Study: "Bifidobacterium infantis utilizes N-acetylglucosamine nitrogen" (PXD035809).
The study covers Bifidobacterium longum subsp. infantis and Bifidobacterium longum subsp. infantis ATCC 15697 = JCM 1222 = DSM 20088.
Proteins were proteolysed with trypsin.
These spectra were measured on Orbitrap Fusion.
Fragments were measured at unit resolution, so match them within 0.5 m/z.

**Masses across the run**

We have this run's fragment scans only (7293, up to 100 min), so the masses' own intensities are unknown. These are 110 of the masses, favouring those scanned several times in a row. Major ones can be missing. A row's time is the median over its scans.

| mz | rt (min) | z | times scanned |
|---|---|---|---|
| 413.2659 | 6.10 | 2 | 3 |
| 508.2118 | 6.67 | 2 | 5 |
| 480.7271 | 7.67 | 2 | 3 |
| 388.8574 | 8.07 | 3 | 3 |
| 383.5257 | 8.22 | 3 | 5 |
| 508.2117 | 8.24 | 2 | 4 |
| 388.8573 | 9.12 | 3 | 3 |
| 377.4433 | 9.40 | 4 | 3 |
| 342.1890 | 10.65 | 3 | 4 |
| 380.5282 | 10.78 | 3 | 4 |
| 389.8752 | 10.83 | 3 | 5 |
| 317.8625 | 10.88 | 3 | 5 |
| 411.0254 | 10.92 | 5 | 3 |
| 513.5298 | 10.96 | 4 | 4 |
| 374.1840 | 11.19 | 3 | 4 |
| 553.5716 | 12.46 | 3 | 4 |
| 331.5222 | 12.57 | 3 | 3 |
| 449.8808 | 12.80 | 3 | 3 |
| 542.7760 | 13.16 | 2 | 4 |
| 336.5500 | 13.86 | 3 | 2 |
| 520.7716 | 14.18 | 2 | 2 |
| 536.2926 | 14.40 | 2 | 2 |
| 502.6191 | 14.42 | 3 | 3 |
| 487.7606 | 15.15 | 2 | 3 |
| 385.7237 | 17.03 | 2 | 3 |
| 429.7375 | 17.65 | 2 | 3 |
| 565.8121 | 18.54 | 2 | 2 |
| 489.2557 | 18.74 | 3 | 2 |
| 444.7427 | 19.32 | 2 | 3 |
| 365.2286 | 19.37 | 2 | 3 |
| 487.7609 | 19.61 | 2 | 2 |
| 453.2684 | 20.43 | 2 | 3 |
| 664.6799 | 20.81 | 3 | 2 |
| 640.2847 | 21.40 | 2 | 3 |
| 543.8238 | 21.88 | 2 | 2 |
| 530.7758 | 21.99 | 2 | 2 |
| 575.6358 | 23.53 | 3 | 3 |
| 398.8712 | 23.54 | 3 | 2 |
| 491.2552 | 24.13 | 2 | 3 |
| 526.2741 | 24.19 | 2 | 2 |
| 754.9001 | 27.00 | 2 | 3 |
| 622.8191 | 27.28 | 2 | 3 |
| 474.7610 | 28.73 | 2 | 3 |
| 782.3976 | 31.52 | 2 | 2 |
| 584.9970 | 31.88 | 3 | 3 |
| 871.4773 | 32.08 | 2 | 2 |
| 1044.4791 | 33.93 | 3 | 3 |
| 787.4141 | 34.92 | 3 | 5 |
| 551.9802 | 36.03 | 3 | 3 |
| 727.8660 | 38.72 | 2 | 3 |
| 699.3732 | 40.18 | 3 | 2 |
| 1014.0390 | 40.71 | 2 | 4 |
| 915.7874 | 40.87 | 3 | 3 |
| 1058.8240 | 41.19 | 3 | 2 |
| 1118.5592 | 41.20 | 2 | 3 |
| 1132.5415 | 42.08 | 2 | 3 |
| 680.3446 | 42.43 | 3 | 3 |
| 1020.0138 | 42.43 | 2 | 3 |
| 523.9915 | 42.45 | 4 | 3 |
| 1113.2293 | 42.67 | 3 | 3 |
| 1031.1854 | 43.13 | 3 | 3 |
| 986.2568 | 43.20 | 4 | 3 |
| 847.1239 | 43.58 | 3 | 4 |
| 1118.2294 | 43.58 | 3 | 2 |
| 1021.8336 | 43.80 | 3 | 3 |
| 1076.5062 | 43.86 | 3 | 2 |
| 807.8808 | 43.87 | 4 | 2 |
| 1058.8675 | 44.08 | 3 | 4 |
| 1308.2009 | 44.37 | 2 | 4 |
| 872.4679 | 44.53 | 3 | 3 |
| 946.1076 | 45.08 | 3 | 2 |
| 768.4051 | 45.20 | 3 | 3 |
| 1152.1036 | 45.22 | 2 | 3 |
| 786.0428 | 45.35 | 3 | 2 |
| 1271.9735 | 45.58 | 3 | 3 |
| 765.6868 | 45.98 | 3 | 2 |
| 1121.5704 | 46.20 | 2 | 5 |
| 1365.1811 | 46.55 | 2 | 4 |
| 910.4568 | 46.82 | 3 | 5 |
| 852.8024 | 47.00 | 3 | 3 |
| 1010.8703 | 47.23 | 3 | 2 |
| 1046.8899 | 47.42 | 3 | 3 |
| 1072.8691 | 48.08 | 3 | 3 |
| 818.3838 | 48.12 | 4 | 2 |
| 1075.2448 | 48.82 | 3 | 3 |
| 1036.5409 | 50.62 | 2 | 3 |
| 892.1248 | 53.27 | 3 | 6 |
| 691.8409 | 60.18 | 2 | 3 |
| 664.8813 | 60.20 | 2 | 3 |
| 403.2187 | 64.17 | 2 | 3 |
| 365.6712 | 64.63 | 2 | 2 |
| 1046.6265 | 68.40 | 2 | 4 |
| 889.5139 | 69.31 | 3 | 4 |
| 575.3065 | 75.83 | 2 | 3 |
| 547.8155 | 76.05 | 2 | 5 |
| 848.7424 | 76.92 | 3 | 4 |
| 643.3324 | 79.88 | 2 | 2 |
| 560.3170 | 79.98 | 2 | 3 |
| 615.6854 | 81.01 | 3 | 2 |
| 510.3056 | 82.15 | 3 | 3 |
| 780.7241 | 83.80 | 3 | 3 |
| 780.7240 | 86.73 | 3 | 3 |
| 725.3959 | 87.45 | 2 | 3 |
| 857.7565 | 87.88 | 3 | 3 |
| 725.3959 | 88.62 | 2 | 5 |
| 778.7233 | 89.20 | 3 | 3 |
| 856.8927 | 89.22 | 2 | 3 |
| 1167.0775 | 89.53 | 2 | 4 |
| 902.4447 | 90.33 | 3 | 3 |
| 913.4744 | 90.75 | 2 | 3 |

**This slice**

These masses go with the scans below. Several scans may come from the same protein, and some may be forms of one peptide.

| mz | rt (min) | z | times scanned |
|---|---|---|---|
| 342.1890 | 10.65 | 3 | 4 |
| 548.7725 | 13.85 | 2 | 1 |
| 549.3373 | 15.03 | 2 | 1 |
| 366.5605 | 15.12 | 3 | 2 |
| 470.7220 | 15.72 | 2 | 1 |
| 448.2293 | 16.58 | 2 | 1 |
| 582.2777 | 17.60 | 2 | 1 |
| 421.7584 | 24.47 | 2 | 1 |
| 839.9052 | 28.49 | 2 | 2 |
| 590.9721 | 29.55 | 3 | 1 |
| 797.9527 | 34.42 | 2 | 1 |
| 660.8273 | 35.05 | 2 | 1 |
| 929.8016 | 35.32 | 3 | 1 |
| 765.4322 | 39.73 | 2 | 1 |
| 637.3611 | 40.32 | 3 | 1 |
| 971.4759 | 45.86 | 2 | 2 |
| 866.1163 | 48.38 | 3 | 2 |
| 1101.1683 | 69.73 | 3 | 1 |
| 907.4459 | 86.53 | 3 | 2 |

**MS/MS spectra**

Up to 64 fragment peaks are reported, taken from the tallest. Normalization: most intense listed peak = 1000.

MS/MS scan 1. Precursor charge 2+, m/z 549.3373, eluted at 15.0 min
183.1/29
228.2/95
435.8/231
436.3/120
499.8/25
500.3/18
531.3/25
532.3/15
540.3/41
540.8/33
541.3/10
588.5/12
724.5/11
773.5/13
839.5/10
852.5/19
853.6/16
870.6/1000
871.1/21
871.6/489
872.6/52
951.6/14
Best match: VKPGQTIQVK, 99%
Ion assignments:
- 228.2: b(2)
- 435.8: y(8)(2+)
- 499.8: y(9)(2+)
- 540.3: precursor-H2O(2+)
- 724.5: b(7)
- 870.6: y(8)
- 951.6: b(9)

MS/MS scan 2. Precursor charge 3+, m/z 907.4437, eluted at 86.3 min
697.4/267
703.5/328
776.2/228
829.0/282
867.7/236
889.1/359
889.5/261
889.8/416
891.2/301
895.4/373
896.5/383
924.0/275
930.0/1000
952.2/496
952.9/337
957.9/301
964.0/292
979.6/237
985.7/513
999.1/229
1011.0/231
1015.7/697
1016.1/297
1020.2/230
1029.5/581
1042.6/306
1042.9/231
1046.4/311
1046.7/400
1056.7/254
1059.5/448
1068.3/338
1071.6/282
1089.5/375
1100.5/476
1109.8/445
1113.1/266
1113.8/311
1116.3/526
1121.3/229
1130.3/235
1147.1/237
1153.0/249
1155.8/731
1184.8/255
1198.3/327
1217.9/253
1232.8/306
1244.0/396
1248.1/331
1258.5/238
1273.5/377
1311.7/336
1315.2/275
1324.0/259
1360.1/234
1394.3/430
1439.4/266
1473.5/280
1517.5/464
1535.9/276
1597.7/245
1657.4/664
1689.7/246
Best match: AGNPAGARPAVPNSSDAAGPADALASMQR, 85%
Ion assignments:
- 776.2: y(7)
- 891.2: y(8)
- 964.0: b(22)-H2O(2+)
- 1059.5: y(10) or b(12)
- 1100.5: b(25)(2+)
- 1116.3: y(11)
- 1155.8: y(24)(2+)
- 1258.5: y(13)
- 1273.5: b(28)(2+)

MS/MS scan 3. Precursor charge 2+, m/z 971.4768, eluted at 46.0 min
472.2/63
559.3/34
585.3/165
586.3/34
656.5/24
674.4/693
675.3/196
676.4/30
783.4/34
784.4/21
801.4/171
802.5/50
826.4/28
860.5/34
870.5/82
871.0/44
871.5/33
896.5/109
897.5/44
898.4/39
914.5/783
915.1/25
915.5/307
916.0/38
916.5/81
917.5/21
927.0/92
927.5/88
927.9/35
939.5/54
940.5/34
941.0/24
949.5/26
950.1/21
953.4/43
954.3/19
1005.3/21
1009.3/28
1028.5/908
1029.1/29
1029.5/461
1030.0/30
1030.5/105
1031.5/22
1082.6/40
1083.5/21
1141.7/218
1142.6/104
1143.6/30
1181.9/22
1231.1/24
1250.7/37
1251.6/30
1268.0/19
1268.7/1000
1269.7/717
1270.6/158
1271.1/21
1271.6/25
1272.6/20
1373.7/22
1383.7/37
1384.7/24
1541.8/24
Best match: ALESPATMLPAWDPMGALA, 90%
Ion assignments:
- 559.3: y(6)
- 674.4: y(7)
- 675.3: y(7) M+1
- 783.4: b(8)-H2O
- 801.4: b(8)
- 802.5: b(8) M+1
- 860.5: y(8)
- 896.5: b(9)-H2O
- 897.5: b(9)-H2O M+1
- 914.5: b(9)
- 1028.5: y(10)
- 1082.6: b(11)
- 1083.5: b(11) M+1
- 1141.7: y(11)
- 1142.6: y(11) M+1
- 1250.7: b(12)-H2O
- 1251.6: b(12)-H2O M+1
- 1268.7: b(12)
- 1269.7: b(12) M+1
- 1373.7: y(13)
- 1383.7: b(13)
- 1384.7: b(13) M+1
- 1541.8: y(15)

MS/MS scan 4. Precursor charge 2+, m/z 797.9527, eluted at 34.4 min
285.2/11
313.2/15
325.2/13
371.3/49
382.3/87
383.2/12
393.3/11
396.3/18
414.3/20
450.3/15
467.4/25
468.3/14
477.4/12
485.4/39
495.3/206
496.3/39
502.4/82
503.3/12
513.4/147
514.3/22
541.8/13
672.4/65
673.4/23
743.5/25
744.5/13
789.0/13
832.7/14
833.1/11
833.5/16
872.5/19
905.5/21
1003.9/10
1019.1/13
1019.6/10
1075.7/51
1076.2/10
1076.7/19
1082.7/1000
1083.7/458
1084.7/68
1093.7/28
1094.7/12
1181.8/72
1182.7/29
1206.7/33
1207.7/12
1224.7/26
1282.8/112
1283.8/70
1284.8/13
Best match: AAGITVPIEAGIMPVR, 99%
Ion assignments:
- 371.3: y(3)
- 414.3: b(5)
- 495.3: b(6)-H2O
- 502.4: y(4)
- 503.3: y(4) M+1
- 513.4: b(6)
- 514.3: b(6) M+1
- 672.4: y(6)
- 673.4: y(6) M+1
- 743.5: y(7)
- 744.5: y(7) M+1
- 905.5: b(10)-H2O
- 1075.7: b(12)-H2O
- 1082.7: y(10)
- 1083.7: y(10) M+1
- 1093.7: b(12)
- 1094.7: b(12) M+1
- 1181.8: y(11)
- 1182.7: y(11) M+1
- 1206.7: b(13)-H2O
- 1207.7: b(13)-H2O M+1
- 1224.7: b(13)
- 1282.8: y(12)
- 1283.8: y(12) M+1

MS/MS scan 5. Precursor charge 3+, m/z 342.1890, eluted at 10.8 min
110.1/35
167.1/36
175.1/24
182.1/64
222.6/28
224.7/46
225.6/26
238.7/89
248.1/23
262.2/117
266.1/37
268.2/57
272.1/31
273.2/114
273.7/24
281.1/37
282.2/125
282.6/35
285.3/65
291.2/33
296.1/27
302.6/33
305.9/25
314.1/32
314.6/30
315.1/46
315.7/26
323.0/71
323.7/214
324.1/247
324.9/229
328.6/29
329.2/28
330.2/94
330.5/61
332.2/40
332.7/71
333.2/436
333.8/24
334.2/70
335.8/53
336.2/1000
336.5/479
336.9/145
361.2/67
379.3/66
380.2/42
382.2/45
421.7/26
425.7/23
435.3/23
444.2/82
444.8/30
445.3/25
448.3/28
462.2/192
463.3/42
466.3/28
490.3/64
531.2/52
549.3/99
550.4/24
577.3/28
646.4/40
Best match: HKIPSEASR, 99%
Ion assignments:
- 175.1: y(1)
- 238.7: b(4)(2+)
- 248.1: b(2)-H2O
- 262.2: y(2)
- 273.2: b(5)-H2O(2+)
- 282.2: b(5)(2+)
- 324.1: y(6)(2+)
- 333.2: y(3)
- 336.2: precursor-H2O(3+)
- 379.3: b(3)
- 444.2: y(8)(2+) or y(4)-H2O
- 462.2: y(4)
- 463.3: y(4) M+1
- 549.3: y(5)
- 550.4: y(5) M+1
- 646.4: y(6)

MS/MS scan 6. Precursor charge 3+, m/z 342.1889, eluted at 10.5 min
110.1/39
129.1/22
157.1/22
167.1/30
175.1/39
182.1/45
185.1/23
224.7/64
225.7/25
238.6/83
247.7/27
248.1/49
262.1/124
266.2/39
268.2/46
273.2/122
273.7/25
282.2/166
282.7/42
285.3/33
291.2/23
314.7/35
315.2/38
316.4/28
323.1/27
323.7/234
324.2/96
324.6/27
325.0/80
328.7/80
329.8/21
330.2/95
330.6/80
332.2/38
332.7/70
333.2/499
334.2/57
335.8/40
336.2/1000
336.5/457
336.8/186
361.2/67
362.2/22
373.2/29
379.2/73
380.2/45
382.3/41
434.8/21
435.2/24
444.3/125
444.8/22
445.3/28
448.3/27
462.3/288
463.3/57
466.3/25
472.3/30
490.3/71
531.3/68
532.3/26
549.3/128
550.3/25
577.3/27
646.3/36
The same precursor as scan 5 and at about the same time. Recurring here: scan 5's b(5)(2+), y(1), y(2), y(3), y(4), y(5), y(6) and y(6)(2+).
Best match: HKIPSEASR, 99%
Ion assignments:
- 175.1: y(1)
- 238.6: b(4)(2+)
- 248.1: b(2)-H2O
- 262.1: y(2)
- 266.2: b(2)
- 273.2: b(5)-H2O(2+)
- 282.2: b(5)(2+)
- 323.7: y(6)(2+)
- 333.2: y(3)
- 336.2: precursor-H2O(3+)
- 361.2: b(3)-H2O
- 379.2: b(3)
- 444.3: y(8)(2+) or y(4)-H2O
- 462.3: y(4)
- 463.3: y(4) M+1
- 549.3: y(5)
- 550.3: y(5) M+1
- 646.3: y(6)

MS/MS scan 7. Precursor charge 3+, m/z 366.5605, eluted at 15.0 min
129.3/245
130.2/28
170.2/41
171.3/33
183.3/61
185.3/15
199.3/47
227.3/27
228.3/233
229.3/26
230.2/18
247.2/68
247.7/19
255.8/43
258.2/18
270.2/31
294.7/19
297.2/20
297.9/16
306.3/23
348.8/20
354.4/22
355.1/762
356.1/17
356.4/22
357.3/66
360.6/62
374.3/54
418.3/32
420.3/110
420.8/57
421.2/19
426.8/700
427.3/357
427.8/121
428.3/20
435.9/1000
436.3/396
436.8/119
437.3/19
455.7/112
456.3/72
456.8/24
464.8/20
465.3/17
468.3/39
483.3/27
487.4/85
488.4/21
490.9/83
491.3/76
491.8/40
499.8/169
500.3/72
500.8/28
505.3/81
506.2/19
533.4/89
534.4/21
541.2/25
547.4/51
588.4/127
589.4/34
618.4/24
The same neutral mass as scan 1, at another charge and at about the same time. Shared peaks include scan 1's b(2), y(8)(2+) and y(9)(2+).
Best match: VKPGQTIQVK, 99%
Ion assignments:
- 129.3: y(1)-H2O
- 228.3: b(2)
- 374.3: y(3)
- 426.8: b(8)(2+)
- 435.9: y(8)(2+)
- 487.4: y(4)
- 488.4: y(4) M+1
- 490.9: y(9)-H2O(2+)
- 499.8: y(9)(2+)
- 588.4: y(5)
- 589.4: y(5) M+1

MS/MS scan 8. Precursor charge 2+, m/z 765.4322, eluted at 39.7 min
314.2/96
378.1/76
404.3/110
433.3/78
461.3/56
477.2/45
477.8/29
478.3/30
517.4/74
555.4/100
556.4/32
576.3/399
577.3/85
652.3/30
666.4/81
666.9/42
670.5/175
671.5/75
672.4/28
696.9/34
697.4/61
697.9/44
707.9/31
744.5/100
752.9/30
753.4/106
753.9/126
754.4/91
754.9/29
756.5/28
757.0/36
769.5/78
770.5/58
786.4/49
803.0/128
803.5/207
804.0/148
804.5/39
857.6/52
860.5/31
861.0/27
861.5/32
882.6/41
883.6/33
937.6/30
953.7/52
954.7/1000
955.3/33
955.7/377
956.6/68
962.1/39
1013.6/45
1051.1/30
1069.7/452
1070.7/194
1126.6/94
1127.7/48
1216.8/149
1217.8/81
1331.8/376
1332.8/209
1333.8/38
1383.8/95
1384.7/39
Best match: VVDFDPINIISAVK, 99%
Ion assignments:
- 314.2: b(3)
- 404.3: y(4)
- 433.3: a(4)
- 461.3: b(4)
- 517.4: y(5)
- 576.3: b(5)
- 577.3: b(5) M+1
- 666.4: y(12)(2+)
- 744.5: y(7)
- 756.5: precursor-H2O(2+)
- 786.4: b(7)
- 857.6: y(8)
- 882.6: b(8)-H2O
- 937.6: y(9)-NH3
- 954.7: y(9)
- 1013.6: b(9)
- 1069.7: y(10)
- 1070.7: y(10) M+1
- 1126.6: b(10)
- 1127.7: b(10) M+1
- 1216.8: y(11)
- 1217.8: y(11) M+1
- 1331.8: y(12)
- 1332.8: y(12) M+1
- 1383.8: b(13)
- 1384.7: b(13) M+1

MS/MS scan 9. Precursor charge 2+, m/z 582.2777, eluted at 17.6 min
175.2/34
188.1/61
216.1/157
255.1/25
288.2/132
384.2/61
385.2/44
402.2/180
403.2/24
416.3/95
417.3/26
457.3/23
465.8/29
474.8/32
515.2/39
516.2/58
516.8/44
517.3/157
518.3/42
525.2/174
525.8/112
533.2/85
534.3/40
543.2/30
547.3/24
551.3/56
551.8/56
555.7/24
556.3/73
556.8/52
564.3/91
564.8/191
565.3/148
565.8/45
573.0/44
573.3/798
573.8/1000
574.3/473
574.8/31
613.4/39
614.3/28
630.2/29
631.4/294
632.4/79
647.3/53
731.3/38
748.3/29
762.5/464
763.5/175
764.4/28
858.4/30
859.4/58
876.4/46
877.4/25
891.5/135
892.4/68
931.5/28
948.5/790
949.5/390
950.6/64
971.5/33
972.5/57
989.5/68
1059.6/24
Best match: NTGEMNTQLR, 99%
Ion assignments:
- 175.2: y(1)
- 188.1: a(2)
- 216.1: b(2)
- 255.1: b(3)-H2O
- 288.2: y(2)
- 384.2: b(4)-H2O
- 402.2: b(4)
- 403.2: b(4) M+1
- 416.3: y(3)
- 417.3: y(3) M+1
- 474.8: y(8)(2+)
- 515.2: b(5)-H2O
- 516.2: b(5)-NH3
- 517.3: y(4)
- 518.3: y(4) M+1
- 525.2: y(9)(2+)
- 533.2: b(5)
- 534.3: b(5) M+1
- 573.3: precursor-H2O(2+)
- 613.4: y(5)-H2O
- 630.2: b(6)-NH3
- 631.4: y(5)
- 632.4: y(5) M+1
- 647.3: b(6)
- 731.3: b(7)-NH3
- 748.3: b(7)
- 762.5: y(6)
- 763.5: y(6) M+1
- 858.4: b(8)-H2O
- 859.4: b(8)-NH3
- 876.4: b(8)
- 877.4: b(8) M+1
- 891.5: y(7)
- 892.4: y(7) M+1
- 931.5: y(8)-NH3
- 948.5: y(8)
- 949.5: y(8) M+1
- 971.5: b(9)-H2O
- 972.5: b(9)-NH3
- 989.5: b(9)

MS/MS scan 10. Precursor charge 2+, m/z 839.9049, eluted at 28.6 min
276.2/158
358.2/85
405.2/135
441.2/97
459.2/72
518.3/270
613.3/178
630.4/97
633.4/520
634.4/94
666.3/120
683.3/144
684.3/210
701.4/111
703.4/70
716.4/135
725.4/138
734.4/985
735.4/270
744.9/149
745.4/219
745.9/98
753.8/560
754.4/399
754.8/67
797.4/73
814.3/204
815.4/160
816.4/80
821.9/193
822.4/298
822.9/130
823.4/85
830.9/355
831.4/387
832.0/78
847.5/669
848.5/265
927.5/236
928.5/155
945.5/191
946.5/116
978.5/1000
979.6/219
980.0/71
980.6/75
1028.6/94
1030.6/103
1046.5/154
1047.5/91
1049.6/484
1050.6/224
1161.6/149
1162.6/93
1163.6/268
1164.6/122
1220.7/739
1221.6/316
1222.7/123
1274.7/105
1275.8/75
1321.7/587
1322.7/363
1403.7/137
Best match: TAGQTGNAMLTDLETR, 99%
Ion assignments:
- 276.2: y(2)
- 358.2: b(4)
- 405.2: y(3)
- 441.2: b(5)-H2O
- 459.2: b(5)
- 518.3: y(4)
- 613.3: b(7)-NH3
- 630.4: b(7)
- 633.4: y(5)
- 634.4: y(5) M+1
- 683.3: b(8)-H2O
- 684.3: b(8)-NH3
- 701.4: b(8)
- 716.4: y(6)-H2O or y(13)-H2O(2+)
- 725.4: y(13)(2+)
- 734.4: y(6)
- 735.4: y(6) M+1
- 753.8: y(14)(2+)
- 814.3: b(9)-H2O
- 830.9: precursor-H2O(2+)
- 847.5: y(7)
- 848.5: y(7) M+1
- 927.5: b(10)-H2O
- 945.5: b(10)
- 946.5: b(10) M+1
- 978.5: y(8)
- 979.6: y(8) M+1
- 1028.6: b(11)-H2O
- 1046.5: b(11)
- 1047.5: b(11) M+1
- 1049.6: y(9)
- 1050.6: y(9) M+1
- 1161.6: b(12)
- 1162.6: b(12) M+1
- 1163.6: y(10)
- 1164.6: y(10) M+1
- 1220.7: y(11)
- 1221.6: y(11) M+1
- 1274.7: b(13)
- 1275.8: b(13) M+1
- 1321.7: y(12)
- 1322.7: y(12) M+1
- 1403.7: b(14)

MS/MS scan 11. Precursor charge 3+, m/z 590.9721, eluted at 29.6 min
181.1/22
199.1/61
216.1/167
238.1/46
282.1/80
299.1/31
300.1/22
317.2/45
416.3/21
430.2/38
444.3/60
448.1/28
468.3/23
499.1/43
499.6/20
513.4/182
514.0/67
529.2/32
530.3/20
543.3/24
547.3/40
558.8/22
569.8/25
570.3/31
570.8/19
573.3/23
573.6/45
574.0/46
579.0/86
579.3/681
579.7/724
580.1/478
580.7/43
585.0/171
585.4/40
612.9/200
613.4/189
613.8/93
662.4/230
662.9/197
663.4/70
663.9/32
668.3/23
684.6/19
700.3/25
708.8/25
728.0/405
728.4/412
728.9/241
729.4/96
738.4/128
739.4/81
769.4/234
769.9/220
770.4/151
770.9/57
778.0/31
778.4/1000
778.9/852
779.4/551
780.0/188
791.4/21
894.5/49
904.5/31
Best match: SQTMVPFQIAAEGVHR, 99%
Ion assignments:
- 199.1: b(2)-NH3
- 216.1: b(2)
- 317.2: b(3)
- 430.2: b(4)-H2O
- 448.1: b(4)
- 468.3: y(4)
- 529.2: b(5)-H2O
- 547.3: b(5)
- 579.0: b(11)-H2O(2+)
- 585.0: precursor-H2O(3+)
- 612.9: y(11)(2+)
- 662.4: y(12)(2+)
- 668.3: y(6)
- 728.0: y(13)(2+)
- 769.4: y(14)-H2O(2+)
- 778.4: y(14)(2+)
- 791.4: b(7)

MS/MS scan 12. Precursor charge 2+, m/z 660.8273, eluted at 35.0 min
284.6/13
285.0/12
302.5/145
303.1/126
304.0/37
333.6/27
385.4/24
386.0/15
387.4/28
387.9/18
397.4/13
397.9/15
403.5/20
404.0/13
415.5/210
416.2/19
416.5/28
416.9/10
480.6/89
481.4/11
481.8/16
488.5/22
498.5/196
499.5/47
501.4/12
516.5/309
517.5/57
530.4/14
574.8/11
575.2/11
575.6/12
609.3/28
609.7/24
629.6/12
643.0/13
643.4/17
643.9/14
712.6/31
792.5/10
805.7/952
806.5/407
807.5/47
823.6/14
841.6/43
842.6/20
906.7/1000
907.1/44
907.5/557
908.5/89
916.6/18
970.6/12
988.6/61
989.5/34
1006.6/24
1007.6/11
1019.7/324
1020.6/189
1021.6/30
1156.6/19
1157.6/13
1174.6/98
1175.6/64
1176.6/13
Best match: DGEITPVEFWK, 99%
Ion assignments:
- 302.5: b(3)
- 333.6: y(2)
- 387.4: a(4)
- 403.5: y(6)(2+)
- 415.5: b(4)
- 480.6: y(3)
- 488.5: a(5)
- 498.5: b(5)-H2O
- 499.5: b(5)-H2O M+1
- 516.5: b(5)
- 517.5: b(5) M+1
- 609.3: y(4)
- 712.6: b(7)
- 805.7: y(6)
- 806.5: y(6) M+1
- 841.6: b(8)
- 842.6: b(8) M+1
- 906.7: y(7)
- 988.6: b(9)
- 989.5: b(9) M+1
- 1019.7: y(8)
- 1020.6: y(8) M+1
- 1174.6: b(10)
- 1175.6: b(10) M+1

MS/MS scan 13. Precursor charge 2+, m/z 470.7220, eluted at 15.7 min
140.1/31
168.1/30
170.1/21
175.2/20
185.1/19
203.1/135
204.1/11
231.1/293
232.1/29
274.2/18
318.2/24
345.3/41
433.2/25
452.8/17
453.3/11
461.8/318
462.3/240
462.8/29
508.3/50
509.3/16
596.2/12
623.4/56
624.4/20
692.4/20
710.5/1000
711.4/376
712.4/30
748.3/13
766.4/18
Best match: TESDYAVR, 99%
Ion assignments:
- 175.2: y(1)
- 203.1: a(2)
- 231.1: b(2)
- 274.2: y(2)
- 318.2: b(3)
- 345.3: y(3)
- 433.2: b(4)
- 461.8: precursor-H2O(2+)
- 508.3: y(4)
- 509.3: y(4) M+1
- 596.2: b(5)
- 623.4: y(5)
- 624.4: y(5) M+1
- 692.4: y(6)-H2O
- 710.5: y(6)
- 711.4: y(6) M+1
- 748.3: b(7)-H2O
- 766.4: b(7)

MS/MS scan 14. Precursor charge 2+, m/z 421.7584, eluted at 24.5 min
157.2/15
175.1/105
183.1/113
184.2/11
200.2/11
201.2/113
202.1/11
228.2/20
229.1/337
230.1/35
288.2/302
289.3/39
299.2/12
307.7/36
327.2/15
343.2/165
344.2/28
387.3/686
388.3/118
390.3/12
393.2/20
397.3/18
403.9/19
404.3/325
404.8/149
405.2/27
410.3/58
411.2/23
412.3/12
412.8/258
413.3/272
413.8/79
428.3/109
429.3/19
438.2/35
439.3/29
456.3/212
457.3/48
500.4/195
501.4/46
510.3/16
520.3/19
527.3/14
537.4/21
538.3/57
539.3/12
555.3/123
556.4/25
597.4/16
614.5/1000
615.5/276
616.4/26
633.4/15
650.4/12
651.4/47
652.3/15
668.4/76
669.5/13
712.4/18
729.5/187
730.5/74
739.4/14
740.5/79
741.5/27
Best match: LDNLVLR, 99%
Ion assignments:
- 175.1: y(1)
- 201.2: a(2)
- 229.1: b(2)
- 288.2: y(2)
- 307.7: y(5)(2+)
- 343.2: b(3)
- 387.3: y(3)
- 388.3: y(3) M+1
- 412.8: precursor-H2O(2+)
- 428.3: a(4)
- 438.2: b(4)-H2O
- 456.3: b(4)
- 457.3: b(4) M+1
- 500.4: y(4)
- 501.4: y(4) M+1
- 537.4: b(5)-H2O
- 538.3: b(5)-NH3
- 539.3: b(5)-NH3 M+1
- 555.3: b(5)
- 556.4: b(5) M+1
- 614.5: y(5)
- 615.5: y(5) M+1
- 651.4: b(6)-NH3
- 652.3: b(6)-NH3 M+1
- 668.4: b(6)
- 669.5: b(6) M+1
- 729.5: y(6)
- 730.5: y(6) M+1

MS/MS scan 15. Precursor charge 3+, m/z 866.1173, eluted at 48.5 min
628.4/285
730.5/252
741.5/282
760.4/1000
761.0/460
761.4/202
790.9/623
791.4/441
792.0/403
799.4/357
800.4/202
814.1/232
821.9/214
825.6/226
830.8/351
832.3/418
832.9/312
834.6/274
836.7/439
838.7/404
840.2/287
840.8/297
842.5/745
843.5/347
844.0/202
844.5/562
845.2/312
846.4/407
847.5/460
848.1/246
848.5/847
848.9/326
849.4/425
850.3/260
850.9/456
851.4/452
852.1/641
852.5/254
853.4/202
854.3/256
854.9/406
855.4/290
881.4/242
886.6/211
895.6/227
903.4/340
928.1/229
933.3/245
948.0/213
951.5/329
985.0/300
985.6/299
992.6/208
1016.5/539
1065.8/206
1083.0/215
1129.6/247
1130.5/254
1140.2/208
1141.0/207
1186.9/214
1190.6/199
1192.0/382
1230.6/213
Best match: NASDDLSTVIPVLNQAIDGWVAAAR, 60%
Ion assignments:
- 730.5: y(7)
- 790.9: y(15)(2+)
- 845.2: y(8)
- 847.5: y(16)(2+)
- 903.4: b(9)
- 948.0: y(18)(2+)
- 1016.5: b(10)

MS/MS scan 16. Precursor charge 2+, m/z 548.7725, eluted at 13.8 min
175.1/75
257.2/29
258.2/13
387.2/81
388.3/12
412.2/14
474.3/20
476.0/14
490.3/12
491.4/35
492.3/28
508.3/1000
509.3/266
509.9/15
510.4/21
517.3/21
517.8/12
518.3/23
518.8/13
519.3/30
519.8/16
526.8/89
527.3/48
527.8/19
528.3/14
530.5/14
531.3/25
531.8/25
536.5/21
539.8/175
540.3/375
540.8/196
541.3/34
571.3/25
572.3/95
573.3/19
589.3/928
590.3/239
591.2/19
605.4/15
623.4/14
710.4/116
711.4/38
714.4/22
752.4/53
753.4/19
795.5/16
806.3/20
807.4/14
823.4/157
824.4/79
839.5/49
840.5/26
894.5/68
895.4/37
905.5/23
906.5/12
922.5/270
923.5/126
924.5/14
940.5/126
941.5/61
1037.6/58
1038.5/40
Against scan 13, the neutral mass is about 156.10 Da heavier. The peaks in common include scan 13's y(1), y(4) and y(6). Shifted by that mass: that scan's b(2) to 387.2 (b(3) here), b(3) to 474.3 (b(4) here), b(4) to 589.3 (b(5) here), b(5) to 752.4 (b(6) here), b(7) to 922.5 (b(8) here).
Best match: RTESDYAVR, 99%
Ion assignments:
- 175.1: y(1)
- 257.2: y(2)-NH3
- 387.2: b(3)
- 388.3: b(3) M+1
- 474.3: b(4)
- 491.4: y(4)-NH3
- 508.3: y(4)
- 509.3: y(4) M+1
- 539.8: precursor-H2O(2+)
- 571.3: b(5)-H2O
- 572.3: b(5)-NH3
- 573.3: b(5)-NH3 M+1
- 589.3: b(5)
- 590.3: b(5) M+1
- 710.4: y(6)
- 711.4: y(6) M+1
- 752.4: b(6)
- 753.4: b(6) M+1
- 806.3: b(7)-NH3
- 807.4: b(7)-NH3 M+1
- 823.4: b(7)
- 824.4: b(7) M+1
- 839.5: y(7)
- 840.5: y(7) M+1
- 894.5: a(8)
- 905.5: b(8)-NH3
- 906.5: b(8)-NH3 M+1
- 922.5: b(8)
- 940.5: y(8)
- 941.5: y(8) M+1

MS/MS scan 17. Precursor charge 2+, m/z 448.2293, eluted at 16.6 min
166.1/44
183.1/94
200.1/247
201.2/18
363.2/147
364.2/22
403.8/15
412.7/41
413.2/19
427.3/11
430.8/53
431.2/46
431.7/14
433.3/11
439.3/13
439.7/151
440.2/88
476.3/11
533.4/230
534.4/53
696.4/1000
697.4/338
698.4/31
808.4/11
Best match: AQYGISEK, 99%
Ion assignments:
- 183.1: b(2)-NH3
- 200.1: b(2)
- 363.2: b(3) or y(3)
- 412.7: y(7)(2+)
- 533.4: y(5) or b(5)
- 696.4: y(6)
- 697.4: y(6) M+1

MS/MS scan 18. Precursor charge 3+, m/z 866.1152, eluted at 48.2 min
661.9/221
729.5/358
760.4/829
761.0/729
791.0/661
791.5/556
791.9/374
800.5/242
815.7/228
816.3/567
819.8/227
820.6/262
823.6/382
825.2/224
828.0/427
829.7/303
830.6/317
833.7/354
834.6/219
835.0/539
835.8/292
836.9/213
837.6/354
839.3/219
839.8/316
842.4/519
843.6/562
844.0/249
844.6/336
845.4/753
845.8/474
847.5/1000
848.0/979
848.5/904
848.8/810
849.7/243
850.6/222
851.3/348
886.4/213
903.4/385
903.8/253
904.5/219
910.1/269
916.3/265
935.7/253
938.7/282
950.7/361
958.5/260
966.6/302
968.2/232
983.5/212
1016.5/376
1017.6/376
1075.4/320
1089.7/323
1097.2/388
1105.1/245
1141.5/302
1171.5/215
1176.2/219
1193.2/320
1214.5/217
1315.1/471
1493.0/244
Best match: NASDDLSTVIPVLNQAIDGWVAAAR, 60%
Ion assignments:
- 791.0: y(15)(2+)
- 819.8: b(16)(2+)
- 845.4: y(8)
- 847.5: y(16)(2+)
- 886.4: b(9)-NH3
- 903.4: b(9)
- 938.7: y(18)-H2O(2+)
- 958.5: y(9)
- 1016.5: b(10)
- 1105.1: y(21)(2+) or b(21)(2+)
- 1176.2: b(23)(2+)

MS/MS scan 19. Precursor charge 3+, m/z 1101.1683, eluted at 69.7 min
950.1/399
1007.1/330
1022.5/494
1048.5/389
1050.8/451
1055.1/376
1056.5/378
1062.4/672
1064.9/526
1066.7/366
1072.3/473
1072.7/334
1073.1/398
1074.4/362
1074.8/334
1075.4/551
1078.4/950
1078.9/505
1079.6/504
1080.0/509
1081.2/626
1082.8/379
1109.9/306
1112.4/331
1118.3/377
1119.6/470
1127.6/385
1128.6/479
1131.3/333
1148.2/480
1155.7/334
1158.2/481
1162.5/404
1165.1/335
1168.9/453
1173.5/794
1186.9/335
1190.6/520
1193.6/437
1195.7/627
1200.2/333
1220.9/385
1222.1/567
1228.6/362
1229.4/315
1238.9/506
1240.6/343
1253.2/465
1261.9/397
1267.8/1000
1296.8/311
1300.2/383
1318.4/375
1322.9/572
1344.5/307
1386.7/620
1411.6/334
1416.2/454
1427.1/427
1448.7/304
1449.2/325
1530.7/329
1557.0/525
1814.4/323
Best match: no peptide assigned

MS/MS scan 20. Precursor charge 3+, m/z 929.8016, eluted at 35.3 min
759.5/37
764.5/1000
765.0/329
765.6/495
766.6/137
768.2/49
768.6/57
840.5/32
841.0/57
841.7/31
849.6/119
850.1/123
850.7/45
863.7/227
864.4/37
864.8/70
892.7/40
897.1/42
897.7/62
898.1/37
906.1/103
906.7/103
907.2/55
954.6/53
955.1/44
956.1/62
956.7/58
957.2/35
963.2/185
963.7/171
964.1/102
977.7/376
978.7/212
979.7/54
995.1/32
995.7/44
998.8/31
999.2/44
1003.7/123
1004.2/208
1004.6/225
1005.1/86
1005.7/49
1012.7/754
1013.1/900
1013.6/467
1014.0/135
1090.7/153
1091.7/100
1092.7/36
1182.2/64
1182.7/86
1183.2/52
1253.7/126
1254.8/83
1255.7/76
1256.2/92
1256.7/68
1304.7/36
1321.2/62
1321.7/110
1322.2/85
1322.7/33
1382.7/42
Best match: IGIEHLGNVAGGDATEYLNVPNQFMK, 90%
Ion assignments:
- 764.5: y(6)
- 768.2: b(16)(2+)
- 849.6: b(17)(2+)
- 863.7: y(7)
- 906.1: b(18)(2+)
- 963.2: b(19)(2+)
- 977.7: y(8) or y(18)(2+)
- 1003.7: b(20)-H2O(2+)
- 1004.6: b(10)
- 1012.7: b(20)(2+)
- 1090.7: y(9)
- 1091.7: y(9) M+1
- 1182.2: b(23)(2+)
- 1253.7: y(10)
- 1254.8: y(10) M+1
- 1304.7: b(14)
- 1382.7: y(11)

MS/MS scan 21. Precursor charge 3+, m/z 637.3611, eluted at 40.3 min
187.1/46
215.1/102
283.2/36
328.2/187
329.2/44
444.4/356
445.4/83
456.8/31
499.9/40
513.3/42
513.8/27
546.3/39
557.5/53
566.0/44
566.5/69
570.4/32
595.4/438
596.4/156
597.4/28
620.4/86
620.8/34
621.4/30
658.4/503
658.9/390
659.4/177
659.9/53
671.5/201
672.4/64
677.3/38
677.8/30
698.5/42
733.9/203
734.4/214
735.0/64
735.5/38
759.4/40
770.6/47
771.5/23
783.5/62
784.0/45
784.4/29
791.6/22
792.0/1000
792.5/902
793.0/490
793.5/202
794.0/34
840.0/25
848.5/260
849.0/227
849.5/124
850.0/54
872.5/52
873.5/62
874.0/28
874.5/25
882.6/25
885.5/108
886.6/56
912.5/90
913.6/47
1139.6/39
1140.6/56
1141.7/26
Best match: DVLPAVPGYLDVNLPSLK, 99%
Ion assignments:
- 187.1: a(2)
- 215.1: b(2)
- 328.2: b(3)
- 444.4: y(4)
- 445.4: y(4) M+1
- 456.8: b(9)(2+)
- 499.9: y(9)(2+)
- 513.3: b(10)(2+)
- 557.5: y(5)
- 595.4: b(6)
- 596.4: b(6) M+1
- 620.4: b(12)(2+)
- 658.4: y(12)(2+)
- 671.5: y(6)
- 672.4: y(6) M+1
- 677.3: b(13)(2+)
- 733.9: b(14)(2+)
- 770.6: y(7)
- 771.5: y(7) M+1
- 792.0: y(15)(2+)
- 848.5: y(16)(2+)
- 873.5: b(17)-H2O(2+)
- 882.6: b(17)(2+)
- 885.5: y(8)
- 886.6: y(8) M+1
- 912.5: b(9)
- 913.6: b(9) M+1
- 1140.6: b(11)
- 1141.7: b(11) M+1

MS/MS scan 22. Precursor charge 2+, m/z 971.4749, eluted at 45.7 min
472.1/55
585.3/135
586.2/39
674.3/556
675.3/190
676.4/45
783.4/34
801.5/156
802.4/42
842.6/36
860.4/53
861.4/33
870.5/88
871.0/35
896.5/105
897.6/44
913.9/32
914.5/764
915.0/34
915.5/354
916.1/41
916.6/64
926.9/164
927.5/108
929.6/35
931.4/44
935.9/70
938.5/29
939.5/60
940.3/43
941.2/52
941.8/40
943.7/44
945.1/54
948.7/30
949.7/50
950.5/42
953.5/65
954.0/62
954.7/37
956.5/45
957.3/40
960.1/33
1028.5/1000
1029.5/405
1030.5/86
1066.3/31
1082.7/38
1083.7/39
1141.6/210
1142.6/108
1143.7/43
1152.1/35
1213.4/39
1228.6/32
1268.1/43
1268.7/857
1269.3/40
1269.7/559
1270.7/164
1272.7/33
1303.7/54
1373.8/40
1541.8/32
Same precursor as scan 3 and at about the same time. The peaks in common include that scan's b(11), b(12), y(7), y(8), y(10), y(11), y(13) and y(15).
Best match: ALESPATMLPAWDPMGALA, 90%
Ion assignments:
- 674.3: y(7)
- 675.3: y(7) M+1
- 783.4: b(8)-H2O
- 801.5: b(8)
- 802.4: b(8) M+1
- 860.4: y(8)
- 861.4: y(8) M+1
- 896.5: b(9)-H2O
- 897.6: b(9)-H2O M+1
- 914.5: b(9)
- 931.4: y(9)
- 1028.5: y(10)
- 1029.5: y(10) M+1
- 1082.7: b(11)
- 1141.6: y(11)
- 1142.6: y(11) M+1
- 1268.7: b(12)
- 1272.7: y(12)
- 1373.8: y(13)
- 1541.8: y(15)

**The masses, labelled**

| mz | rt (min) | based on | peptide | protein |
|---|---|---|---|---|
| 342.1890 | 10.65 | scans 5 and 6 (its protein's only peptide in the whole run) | HKIPSEASR | pheT (rests on one peptide) |
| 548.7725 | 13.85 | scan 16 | RTESDYAVR | rpsD |
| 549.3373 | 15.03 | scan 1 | VKPGQTIQVK | rpsD |
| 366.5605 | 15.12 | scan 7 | VKPGQTIQVK | rpsD |
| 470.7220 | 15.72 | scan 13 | TESDYAVR | rpsD |
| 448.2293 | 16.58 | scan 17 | AQYGISEK | rpsD |
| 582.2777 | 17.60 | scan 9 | NTGEMNTQLR | Aminopeptidase (B7GMX4) |
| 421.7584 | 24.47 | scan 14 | LDNLVLR | rpsD |
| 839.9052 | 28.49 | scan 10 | TAGQTGNAMLTDLETR | rpsD |
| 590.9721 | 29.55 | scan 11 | SQTMVPFQIAAEGVHR | rpsD |
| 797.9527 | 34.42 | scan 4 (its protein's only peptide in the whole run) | AAGITVPIEAGIMPVR | Methylenetetrahydrofolate reductase (B7GRV7) (rests on one peptide) |
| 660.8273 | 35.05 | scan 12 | DGEITPVEFWK | Aminopeptidase (B7GMX4) |
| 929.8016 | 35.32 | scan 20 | IGIEHLGNVAGGDATEYLNVPNQFMK | Aminopeptidase (B7GMX4) |
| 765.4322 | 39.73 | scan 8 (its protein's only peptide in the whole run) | VVDFDPINIISAVK | Anaerobic ribonucleoside-triphosphate reductase (B7GPJ0) (rests on one peptide) |
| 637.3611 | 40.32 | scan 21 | DVLPAVPGYLDVNLPSLK | rpsD |
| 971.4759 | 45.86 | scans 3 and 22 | ALESPATMLPAWDPMGALA | Aminopeptidase (B7GMX4) |
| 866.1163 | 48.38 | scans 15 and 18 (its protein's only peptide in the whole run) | NASDDLSTVIPVLNQAIDGWVAAAR (uncertain) | Alpha/beta hydrolase (B7GNH0), if the peptide is right (rests on one peptide) |
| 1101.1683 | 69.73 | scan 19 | unassigned | - |
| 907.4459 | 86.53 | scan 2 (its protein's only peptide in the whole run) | AGNPAGARPAVPNSSDAAGPADALASMQR | Integrase core domain protein (A0A8U0L6R4) (rests on one peptide) |

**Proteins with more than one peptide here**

- Scans 1, 7, 10, 11, 13, 14, 16, 17 and 21: 8 peptides of Small ribosomal subunit protein uS4 (rpsD, B7GSB1). These scans cover residues 45-53, 62-69, 81-103, 136-145 and 148-181 of its 208 residues.
- Scans 3, 9, 12, 20 and 22: 4 peptides of Aminopeptidase (Blon_0356, B7GMX4). These scans cover residues 172-181, 241-251, 279-304 and 429-447 of its 447 residues.